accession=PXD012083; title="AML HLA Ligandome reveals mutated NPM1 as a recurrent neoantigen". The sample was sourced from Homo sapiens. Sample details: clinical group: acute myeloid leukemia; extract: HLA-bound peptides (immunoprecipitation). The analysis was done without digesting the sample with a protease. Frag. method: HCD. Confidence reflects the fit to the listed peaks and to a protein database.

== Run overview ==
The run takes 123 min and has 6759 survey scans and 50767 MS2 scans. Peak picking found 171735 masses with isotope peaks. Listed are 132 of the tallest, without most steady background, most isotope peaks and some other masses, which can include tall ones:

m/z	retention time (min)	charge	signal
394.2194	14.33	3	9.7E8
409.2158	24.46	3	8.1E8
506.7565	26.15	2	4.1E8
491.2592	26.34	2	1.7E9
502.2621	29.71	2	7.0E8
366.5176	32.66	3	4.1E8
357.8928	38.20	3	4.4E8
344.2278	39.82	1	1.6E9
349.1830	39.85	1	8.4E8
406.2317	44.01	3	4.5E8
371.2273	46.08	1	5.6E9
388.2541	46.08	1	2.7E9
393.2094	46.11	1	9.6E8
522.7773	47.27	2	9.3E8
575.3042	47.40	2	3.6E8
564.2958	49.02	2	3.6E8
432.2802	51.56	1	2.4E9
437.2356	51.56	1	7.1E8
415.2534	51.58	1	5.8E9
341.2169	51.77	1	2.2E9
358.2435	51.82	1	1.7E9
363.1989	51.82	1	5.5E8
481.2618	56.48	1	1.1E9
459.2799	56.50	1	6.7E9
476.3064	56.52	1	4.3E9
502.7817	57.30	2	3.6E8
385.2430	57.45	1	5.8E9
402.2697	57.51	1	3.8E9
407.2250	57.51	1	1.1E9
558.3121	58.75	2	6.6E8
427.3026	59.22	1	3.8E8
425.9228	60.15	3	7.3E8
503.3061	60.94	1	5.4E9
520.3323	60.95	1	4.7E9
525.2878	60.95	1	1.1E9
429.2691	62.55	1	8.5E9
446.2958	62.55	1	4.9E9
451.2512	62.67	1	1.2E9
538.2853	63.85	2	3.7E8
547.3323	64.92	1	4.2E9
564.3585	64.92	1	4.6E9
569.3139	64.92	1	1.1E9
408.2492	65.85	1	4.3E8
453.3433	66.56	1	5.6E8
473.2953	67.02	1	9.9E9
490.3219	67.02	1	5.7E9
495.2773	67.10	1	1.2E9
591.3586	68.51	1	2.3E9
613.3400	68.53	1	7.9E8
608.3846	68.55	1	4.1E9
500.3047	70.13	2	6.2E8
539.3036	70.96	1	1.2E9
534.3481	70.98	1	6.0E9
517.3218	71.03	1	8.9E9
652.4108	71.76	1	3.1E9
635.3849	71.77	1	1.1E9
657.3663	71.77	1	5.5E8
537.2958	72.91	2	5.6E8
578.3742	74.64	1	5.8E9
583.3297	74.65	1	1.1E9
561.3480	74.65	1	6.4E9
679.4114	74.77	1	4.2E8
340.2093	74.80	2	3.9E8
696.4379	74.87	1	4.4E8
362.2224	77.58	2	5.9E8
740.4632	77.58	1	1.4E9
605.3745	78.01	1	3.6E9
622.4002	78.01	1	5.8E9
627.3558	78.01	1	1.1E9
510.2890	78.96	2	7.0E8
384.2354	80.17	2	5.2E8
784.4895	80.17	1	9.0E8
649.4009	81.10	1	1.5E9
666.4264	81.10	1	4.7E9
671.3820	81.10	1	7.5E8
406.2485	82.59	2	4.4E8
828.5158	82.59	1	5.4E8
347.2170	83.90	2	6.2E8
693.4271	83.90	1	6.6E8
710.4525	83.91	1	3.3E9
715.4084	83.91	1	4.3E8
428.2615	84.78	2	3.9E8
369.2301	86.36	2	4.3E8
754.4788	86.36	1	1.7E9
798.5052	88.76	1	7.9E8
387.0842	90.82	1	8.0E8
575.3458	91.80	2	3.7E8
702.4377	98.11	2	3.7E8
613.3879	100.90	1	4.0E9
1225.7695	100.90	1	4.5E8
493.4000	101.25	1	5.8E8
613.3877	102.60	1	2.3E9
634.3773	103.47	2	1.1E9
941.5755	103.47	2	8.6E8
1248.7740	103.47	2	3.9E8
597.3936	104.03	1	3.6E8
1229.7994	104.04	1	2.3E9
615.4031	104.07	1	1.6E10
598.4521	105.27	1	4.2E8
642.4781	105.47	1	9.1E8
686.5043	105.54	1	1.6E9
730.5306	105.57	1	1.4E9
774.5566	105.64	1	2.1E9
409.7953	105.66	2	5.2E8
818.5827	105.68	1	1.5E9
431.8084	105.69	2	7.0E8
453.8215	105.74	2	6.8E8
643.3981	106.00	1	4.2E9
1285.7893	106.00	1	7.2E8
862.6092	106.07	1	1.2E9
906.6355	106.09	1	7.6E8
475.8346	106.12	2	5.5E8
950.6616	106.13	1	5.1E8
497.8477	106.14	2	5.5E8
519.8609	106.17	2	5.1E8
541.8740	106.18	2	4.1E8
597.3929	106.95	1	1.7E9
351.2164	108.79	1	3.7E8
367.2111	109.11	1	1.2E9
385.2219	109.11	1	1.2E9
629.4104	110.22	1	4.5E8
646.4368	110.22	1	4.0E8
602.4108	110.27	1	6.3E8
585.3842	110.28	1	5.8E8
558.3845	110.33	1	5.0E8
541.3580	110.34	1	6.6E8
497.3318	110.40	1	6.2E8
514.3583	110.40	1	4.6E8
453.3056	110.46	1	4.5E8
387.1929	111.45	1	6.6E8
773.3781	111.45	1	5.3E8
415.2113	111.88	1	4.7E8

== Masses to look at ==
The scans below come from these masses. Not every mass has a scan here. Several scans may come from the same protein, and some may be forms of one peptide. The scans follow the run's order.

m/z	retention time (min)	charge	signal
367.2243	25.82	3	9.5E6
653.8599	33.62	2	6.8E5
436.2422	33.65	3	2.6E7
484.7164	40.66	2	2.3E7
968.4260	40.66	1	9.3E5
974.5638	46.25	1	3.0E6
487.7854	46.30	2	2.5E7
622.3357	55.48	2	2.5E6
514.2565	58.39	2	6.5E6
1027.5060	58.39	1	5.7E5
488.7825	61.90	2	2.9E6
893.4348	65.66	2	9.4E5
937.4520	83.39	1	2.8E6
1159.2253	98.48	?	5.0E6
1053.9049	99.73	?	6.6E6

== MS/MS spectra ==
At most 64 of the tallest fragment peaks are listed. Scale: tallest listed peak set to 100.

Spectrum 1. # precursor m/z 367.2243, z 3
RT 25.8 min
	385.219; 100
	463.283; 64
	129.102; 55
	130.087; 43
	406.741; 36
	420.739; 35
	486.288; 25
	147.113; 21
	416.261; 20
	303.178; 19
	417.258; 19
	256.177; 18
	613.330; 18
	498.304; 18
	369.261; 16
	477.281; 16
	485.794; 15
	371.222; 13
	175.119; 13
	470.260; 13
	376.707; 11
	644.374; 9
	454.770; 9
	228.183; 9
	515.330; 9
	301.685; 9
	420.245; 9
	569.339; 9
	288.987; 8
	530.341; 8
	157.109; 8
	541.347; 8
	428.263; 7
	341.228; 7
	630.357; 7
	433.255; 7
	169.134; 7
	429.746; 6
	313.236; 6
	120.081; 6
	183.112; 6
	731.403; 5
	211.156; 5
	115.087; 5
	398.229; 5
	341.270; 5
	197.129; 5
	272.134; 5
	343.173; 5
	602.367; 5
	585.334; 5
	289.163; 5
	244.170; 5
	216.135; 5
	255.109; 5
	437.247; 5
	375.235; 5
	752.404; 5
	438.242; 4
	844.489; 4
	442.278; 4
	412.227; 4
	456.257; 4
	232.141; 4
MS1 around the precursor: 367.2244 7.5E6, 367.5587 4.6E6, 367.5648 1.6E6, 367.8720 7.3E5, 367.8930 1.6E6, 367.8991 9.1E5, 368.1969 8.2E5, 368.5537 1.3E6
Fragment annotation: 385.219: b6++; 129.102: y1-H2O; 130.087: y1-NH3; 420.739: b7++; 147.113: y1; 256.177: b2; 613.330: b5; 498.304: b4; 369.261: b3; 477.281: b8++; 376.707: b6-NH3++; 228.183: a2; 301.685: y5++; 120.081: b2-NH3++; 731.403: y6; 341.270: a3; 272.134: int. DR; 343.173: int. DRA; 602.367: y5; 585.334: y5-NH3; 244.170: y4++; 752.404: b6-NH3; 844.489: y7; 412.227: b7-NH3++; 456.257: int. DRAL
Potential peptides: {"RVLEDRALK": "99%"}
Probable co-eluting peptide: RLAEVIKNR (3+, m/z 366.90): 175.119: y1; 289.163: y2; 341.228: b3; 417.258: y3; 530.341: y4; 569.339: b5

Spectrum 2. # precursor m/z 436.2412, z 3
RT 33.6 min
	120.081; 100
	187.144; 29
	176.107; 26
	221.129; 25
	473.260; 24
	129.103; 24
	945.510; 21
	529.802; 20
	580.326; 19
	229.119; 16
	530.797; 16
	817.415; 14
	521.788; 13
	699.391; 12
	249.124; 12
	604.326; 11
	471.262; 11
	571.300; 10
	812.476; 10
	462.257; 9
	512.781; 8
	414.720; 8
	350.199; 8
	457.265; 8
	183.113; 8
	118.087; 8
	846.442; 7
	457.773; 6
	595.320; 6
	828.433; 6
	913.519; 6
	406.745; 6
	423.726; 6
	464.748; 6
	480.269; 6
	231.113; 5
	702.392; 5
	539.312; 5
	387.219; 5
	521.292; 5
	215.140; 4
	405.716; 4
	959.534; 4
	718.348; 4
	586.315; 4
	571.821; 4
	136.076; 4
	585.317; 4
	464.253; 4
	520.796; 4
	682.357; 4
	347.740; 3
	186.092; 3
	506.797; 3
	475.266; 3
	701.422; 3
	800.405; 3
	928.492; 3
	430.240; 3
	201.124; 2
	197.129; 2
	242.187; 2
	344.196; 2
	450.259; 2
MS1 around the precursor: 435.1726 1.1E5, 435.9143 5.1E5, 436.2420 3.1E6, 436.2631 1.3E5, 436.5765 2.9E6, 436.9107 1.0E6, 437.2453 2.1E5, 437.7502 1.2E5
Fragment annotation: 120.081: Imm-F; 187.144: int. TI-CO; 221.129: a2; 473.260: y8++; 945.510: y8; 529.802: y9++; 580.326: y10++; 229.119: y2-H2O; 530.797: b9++; 817.415: y7; 521.788: b9-H2O++; 249.124: b2; 118.087: y1; 595.320: b10++; 464.748: y8-NH3++; 231.113: b2-H2O; 702.392: y6; 387.219: y10+++; 521.292: y9-NH3++; 215.140: int. TI; 586.315: b10-H2O++; 464.253: y8-H2O++; 520.796: y9-H2O++; 928.492: y8-NH3; 430.240: precursor-H2O+++; 197.129: int. TI-H2O; 242.187: int. IK; 344.196: b3-H2O
Potential peptides: {"FTIKDRNGKEV": "99%"}

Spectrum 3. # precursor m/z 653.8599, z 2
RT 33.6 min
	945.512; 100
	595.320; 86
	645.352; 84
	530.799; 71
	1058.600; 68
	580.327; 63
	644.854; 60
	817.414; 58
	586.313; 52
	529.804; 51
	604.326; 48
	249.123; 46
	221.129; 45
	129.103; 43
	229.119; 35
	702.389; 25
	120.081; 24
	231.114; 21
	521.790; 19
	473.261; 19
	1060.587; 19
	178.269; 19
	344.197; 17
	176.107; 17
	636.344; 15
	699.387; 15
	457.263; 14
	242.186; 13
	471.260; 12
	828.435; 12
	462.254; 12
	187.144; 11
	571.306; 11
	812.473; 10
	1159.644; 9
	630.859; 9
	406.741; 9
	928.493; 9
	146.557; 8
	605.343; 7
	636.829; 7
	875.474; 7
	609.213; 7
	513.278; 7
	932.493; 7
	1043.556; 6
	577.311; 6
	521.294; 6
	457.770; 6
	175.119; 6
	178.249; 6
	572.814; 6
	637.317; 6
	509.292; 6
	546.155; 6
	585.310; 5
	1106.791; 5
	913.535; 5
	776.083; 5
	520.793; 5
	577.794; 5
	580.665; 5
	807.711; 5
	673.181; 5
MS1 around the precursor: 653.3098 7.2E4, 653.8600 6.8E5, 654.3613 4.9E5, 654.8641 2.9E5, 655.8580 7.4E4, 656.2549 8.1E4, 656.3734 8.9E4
The same neutral mass as scan 2, at another charge and at about the same time. Shared peaks include scan 2's b9++, b10++, y6, y7, y8, y8++, y9++ and y10++.
Fragment annotation: 945.512: y8; 595.320: b10++; 645.352: precursor-NH3++; 530.799: b9++; 1058.600: y9; 580.327: y10++; 644.854: precursor-H2O++; 817.414: y7; 586.313: b10-H2O++; 529.804: y9++; 249.123: b2; 221.129: a2; 229.119: y2-H2O; 702.389: y6; 120.081: Imm-F; 231.114: b2-H2O; 521.790: b9-H2O++; 473.261: y8++; 1060.587: b9; 344.197: b3-H2O; 242.186: int. IK; 1159.644: y10; 928.493: y8-NH3; 875.474: b7; 932.493: b8; 1043.556: b9-NH3; 521.294: y9-NH3++; 520.793: y9-H2O++
Potential peptides: {"FTIKDRNGKEV": "99%"}

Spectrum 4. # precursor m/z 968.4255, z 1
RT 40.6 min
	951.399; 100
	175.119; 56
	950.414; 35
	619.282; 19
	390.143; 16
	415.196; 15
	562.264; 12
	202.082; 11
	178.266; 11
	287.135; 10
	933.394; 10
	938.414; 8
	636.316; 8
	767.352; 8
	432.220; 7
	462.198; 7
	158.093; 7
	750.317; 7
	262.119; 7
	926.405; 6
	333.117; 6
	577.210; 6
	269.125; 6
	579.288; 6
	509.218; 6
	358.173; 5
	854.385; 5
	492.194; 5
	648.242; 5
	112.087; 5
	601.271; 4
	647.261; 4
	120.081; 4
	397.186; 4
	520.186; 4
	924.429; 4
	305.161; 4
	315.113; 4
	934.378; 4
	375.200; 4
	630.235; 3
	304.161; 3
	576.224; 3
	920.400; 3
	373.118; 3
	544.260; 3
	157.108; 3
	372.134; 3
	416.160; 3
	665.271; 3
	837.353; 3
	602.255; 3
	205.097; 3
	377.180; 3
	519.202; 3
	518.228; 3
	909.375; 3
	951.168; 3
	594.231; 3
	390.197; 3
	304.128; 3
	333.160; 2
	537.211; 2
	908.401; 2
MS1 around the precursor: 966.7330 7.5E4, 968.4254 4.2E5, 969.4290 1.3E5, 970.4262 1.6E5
Fragment annotation: 951.399: precursor-NH3; 175.119: y1; 950.414: precursor-H2O; 619.282: y6-NH3; 390.143: b4; 415.196: y4-NH3; 562.264: y5-NH3; 202.082: b2; 636.316: y6; 767.352: y7; 432.220: y4; 750.317: y7-NH3; 262.119: int. GFG; 333.117: b3; 577.210: b6-NH3; 579.288: y5; 509.218: a5; 854.385: y8; 648.242: b7-NH3; 112.087: Imm-R-NH3; 647.261: b7-H2O; 120.081: Imm-F; 520.186: b5-NH3; 375.200: y3; 304.161: y2; 576.224: b6-H2O; 373.118: b4-NH3; 157.108: y1-H2O; 372.134: b4-H2O; 665.271: b7; 837.353: y8-NH3; 205.097: int. GF; 519.202: b5-H2O; 594.231: b6; 537.211: b5
Potential peptides: {"NSMGFGAER": "99%"}

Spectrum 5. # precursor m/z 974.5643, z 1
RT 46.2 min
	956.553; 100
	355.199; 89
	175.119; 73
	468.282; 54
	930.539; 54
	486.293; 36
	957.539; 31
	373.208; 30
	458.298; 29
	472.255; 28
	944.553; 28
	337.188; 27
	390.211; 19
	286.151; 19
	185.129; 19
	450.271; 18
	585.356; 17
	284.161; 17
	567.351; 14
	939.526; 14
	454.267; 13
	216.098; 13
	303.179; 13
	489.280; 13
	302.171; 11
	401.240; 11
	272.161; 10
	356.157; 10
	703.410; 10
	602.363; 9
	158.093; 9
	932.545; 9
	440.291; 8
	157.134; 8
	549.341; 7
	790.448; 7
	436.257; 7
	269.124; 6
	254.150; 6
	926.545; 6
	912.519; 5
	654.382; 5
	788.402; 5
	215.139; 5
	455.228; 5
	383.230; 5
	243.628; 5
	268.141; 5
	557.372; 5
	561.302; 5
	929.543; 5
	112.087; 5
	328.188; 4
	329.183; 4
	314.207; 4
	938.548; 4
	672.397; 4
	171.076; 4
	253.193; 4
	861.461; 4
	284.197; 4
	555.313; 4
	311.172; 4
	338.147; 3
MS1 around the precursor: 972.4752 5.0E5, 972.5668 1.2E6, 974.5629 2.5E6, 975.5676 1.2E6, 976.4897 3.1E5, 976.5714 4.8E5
Fragment annotation: 956.553: precursor-H2O; 355.199: b4-H2O; 175.119: y1; 468.282: b5-H2O; 486.293: b5; 957.539: precursor-NH3; 373.208: b4; 458.298: a5; 472.255: y4-NH3; 390.211: y3; 185.129: b2; 284.161: int. LST-H2O; 567.351: b6-H2O; 216.098: int. SQ; 303.179: y2; 489.280: y4; 302.171: int. LST; 401.240: int. STIV; 272.161: b3; 703.410: y6; 602.363: y5; 157.134: a2; 790.448: y7; 654.382: b7-H2O; 215.139: int. TI; 112.087: Imm-R-NH3; 314.207: int. TIV; 672.397: b7
Potential peptides: {"ALSTIVSQR": "99%"}

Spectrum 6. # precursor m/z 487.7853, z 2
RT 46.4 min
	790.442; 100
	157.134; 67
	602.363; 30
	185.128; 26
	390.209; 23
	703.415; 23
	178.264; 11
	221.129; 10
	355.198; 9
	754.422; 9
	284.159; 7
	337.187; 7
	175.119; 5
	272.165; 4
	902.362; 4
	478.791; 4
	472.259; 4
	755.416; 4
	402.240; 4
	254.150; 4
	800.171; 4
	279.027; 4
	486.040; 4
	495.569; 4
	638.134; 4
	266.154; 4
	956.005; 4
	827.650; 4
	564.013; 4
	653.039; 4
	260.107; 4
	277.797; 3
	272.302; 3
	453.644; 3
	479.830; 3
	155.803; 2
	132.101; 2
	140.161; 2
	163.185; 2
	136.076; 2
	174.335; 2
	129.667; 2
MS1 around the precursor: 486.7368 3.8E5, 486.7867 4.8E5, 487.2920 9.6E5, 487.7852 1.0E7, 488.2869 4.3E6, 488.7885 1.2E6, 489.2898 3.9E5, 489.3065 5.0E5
Same neutral mass as scan 5, at another charge and at about the same time. Recurring here: that scan's b2, b3, y1, y3, y5, y6 and y7.
Fragment annotation: 790.442: y7; 157.134: a2; 602.363: y5; 185.128: b2; 390.209: y3; 703.415: y6; 355.198: b4-H2O; 175.119: y1; 272.165: b3; 472.259: y4-NH3; 254.150: b3-H2O
Potential peptides: {"ALSTIVSQR": "99%"}

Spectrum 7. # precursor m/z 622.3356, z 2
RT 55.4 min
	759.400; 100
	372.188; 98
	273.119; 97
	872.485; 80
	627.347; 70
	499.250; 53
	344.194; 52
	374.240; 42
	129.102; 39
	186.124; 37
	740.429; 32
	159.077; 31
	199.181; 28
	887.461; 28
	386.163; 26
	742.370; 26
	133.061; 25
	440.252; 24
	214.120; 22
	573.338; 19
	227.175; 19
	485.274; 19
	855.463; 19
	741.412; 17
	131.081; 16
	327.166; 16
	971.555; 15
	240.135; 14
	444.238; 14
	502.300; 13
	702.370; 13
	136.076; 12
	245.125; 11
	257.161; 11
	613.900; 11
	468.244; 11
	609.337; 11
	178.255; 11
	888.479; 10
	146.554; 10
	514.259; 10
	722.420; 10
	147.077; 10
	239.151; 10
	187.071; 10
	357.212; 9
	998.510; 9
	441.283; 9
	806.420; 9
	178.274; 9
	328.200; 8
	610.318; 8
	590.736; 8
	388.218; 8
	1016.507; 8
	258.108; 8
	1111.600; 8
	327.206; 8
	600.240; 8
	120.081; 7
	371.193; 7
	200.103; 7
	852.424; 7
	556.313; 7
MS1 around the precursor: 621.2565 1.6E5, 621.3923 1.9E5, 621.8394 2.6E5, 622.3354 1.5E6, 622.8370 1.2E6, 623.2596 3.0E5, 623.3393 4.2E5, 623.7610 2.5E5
Fragment annotation: 759.400: y7; 372.188: b4; 273.119: b3; 872.485: y8; 344.194: a4; 374.240: y3; 186.124: int. NV-CO; 159.077: b2; 742.370: b8; 133.061: y1; 214.120: int. NV; 573.338: y5; 485.274: b5; 855.463: y8-NH3; 131.081: a2; 971.555: y9; 502.300: y4; 702.370: y6; 245.125: a3; 257.161: int. QK; 468.244: b5-NH3; 187.071: int. GE; 357.212: y3-NH3; 441.283: int. AQKL; 328.200: int. AQK; 258.108: int. GEA; 1111.600: b11; 371.193: y7-H2O++; 200.103: int. AQ; 852.424: b9-H2O; 556.313: b11++
Potential peptides: {"SANVLGEAQKLN": "99%"}

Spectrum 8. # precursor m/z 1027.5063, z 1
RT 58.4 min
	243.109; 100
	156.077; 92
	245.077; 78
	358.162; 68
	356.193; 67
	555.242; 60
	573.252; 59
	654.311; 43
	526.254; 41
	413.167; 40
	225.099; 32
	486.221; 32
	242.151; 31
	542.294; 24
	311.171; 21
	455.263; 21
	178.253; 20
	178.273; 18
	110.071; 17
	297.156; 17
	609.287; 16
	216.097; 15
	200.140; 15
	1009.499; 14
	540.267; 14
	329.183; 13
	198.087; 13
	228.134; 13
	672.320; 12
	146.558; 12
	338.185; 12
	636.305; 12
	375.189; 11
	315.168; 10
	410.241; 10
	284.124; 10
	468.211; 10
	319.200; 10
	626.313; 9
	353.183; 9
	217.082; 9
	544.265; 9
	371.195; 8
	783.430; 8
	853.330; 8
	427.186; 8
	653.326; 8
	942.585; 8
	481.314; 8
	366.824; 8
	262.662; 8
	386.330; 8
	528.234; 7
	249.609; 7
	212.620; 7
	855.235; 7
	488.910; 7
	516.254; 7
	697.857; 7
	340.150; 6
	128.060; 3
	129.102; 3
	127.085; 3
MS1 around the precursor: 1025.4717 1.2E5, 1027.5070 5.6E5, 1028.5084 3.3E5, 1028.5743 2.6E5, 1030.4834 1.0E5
Fragment annotation: 243.109: y2; 156.077: y1; 245.077: b2; 358.162: b3; 356.193: y3; 555.242: b5-H2O; 573.252: b5; 654.311: b6-H2O; 225.099: y2-H2O; 486.221: b4; 242.151: int. LQ; 542.294: y5; 311.171: int. LQS-H2O; 455.263: y4; 110.071: Imm-H; 297.156: int. QSV-H2O; 216.097: int. QS; 1009.499: precursor-H2O; 329.183: int. LQS; 198.087: int. QS-H2O; 672.320: b6; 338.185: y3-H2O; 315.168: int. QSV; 468.211: b4-H2O; 353.183: int. ELQ-H2O; 217.082: a2; 371.195: int. ELQ; 783.430: y7; 653.326: y6-NH3
Potential peptides: {"DELQSVISH": "99%"}

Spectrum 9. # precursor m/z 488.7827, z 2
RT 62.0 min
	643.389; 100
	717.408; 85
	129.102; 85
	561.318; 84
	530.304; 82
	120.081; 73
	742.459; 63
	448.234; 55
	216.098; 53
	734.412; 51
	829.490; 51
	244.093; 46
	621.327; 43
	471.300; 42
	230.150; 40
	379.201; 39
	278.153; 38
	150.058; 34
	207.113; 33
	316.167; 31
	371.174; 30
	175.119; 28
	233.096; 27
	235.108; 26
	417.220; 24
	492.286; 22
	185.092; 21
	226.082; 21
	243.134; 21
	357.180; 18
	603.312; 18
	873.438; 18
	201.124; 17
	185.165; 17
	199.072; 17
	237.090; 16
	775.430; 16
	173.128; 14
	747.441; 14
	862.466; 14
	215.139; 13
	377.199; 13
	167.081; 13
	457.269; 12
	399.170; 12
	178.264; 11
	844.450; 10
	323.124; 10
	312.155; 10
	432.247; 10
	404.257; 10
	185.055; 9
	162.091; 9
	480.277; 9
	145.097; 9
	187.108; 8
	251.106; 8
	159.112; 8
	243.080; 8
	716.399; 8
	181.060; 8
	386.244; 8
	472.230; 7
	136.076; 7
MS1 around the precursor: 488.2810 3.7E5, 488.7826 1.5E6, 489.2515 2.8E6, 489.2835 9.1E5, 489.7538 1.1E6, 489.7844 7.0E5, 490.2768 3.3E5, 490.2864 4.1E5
Fragment annotation: 643.389: y5; 530.304: y4; 120.081: Imm-F; 742.459: y6; 829.490: y7; 207.113: a2; 316.167: b3-H2O; 175.119: y1; 235.108: b2; 417.220: y3
Potential peptides: {"FSVILNQR": "99%"}

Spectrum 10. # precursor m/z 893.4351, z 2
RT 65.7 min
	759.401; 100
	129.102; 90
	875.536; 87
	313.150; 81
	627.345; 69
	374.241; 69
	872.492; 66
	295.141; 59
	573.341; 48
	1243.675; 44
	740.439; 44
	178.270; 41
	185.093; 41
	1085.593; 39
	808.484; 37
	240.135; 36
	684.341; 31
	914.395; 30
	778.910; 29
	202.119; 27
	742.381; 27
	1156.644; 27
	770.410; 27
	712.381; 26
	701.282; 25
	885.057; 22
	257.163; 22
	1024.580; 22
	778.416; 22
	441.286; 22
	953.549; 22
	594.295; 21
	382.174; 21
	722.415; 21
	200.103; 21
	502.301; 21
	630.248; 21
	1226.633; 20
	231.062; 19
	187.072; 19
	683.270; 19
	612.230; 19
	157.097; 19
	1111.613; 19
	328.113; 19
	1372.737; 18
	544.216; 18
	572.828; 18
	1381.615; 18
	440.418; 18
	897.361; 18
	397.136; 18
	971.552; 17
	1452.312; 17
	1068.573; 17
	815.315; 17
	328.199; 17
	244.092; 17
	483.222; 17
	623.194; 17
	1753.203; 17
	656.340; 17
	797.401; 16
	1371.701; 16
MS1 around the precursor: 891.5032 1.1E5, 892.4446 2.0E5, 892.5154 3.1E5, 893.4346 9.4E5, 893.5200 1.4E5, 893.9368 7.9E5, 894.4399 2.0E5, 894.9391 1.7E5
Relative to scan 7, this peptide measures about 542.20 Da heavier. Shared peaks include scan 7's y3, y4, y5, y7, y8 and y9. Shifted by that mass: scan 7's b2 to 701.282 (b7 here), b3 to 815.315 (b8 here), b4 to 914.395 (b9 here).
Fragment annotation: 759.401: y7; 313.150: int. PSQ; 374.241: y3; 872.492: y8; 295.141: int. PSQ-H2O; 573.341: y5; 1243.675: y12; 1085.593: y10; 914.395: b9; 742.381: y7-NH3; 1156.644: y11; 701.282: b7; 778.416: y15++; 441.286: int. AQKL; 953.549: y9-H2O; 502.301: y4; 630.248: b6; 1226.633: y12-NH3; 231.062: b2; 683.270: b7-H2O; 612.230: b6-H2O; 328.113: b3; 897.361: b9-NH3; 397.136: b4-H2O; 971.552: y9; 1068.573: y10-NH3; 815.315: b8; 328.199: int. AQK; 1371.701: y13
Potential peptides: {"DDPSQSANVLGEAQKLN": "99%"}

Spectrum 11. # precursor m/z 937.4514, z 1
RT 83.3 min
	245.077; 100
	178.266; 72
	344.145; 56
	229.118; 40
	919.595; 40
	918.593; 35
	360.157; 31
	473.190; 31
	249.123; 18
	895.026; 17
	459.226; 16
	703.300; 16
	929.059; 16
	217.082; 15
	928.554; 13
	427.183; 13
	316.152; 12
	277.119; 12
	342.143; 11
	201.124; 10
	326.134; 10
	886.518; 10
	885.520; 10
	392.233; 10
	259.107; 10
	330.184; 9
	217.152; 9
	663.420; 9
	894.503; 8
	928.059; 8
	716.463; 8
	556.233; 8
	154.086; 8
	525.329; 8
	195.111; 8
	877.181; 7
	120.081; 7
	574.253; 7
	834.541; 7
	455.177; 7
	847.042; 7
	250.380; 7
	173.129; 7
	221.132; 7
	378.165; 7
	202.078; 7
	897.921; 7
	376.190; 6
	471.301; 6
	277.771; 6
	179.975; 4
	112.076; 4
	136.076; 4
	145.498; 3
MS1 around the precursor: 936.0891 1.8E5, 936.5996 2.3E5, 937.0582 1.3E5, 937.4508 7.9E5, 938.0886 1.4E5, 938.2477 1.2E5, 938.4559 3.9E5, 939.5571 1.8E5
Fragment annotation: 245.077: b2; 344.145: b3; 360.157: int. EFT-H2O; 473.190: b4; 703.300: b6-H2O; 217.082: a2; 316.152: a3; 217.152: y2; 120.081: Imm-F; 455.177: b4-H2O; 378.165: int. EFT
Potential peptides: {"DEVEFTVV": "85%"}

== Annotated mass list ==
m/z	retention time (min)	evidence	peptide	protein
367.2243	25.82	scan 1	RVLEDRALK	ADCK5
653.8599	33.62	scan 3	FTIKDRNGKEV	CSDE1
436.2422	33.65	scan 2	FTIKDRNGKEV	CSDE1
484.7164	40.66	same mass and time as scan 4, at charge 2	NSMGFGAER	CSDE1
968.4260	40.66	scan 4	NSMGFGAER	CSDE1
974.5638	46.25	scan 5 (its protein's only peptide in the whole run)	ALSTIVSQR	CENPW (rests on one peptide)
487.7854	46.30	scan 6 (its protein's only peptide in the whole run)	ALSTIVSQR	CENPW (rests on one peptide)
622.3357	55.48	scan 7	SANVLGEAQKLN	spa of Staphylococcus aureus, a contaminant
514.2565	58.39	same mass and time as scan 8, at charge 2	DELQSVISH	SNX4
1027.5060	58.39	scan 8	DELQSVISH	SNX4
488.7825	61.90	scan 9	FSVILNQR	CSDE1
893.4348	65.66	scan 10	DDPSQSANVLGEAQKLN	spa of Staphylococcus aureus, a contaminant
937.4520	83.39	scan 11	DEVEFTVV	CSDE1
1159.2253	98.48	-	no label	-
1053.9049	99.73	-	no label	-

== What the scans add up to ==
- Scans 2, 3, 4, 9 and 11: 4 peptides of Cold shock domain-containing protein E1 (CSDE1, O75534). These scans cover residues 231-241, 389-396, 719-726 and 781-789 of its 798 residues.
- Scans 7 and 10: 2 peptides of Immunoglobulin G-binding protein A (spa, P38507, Staphylococcus aureus), a common contaminant. These scans cover residues 70-86 of its 508 residues.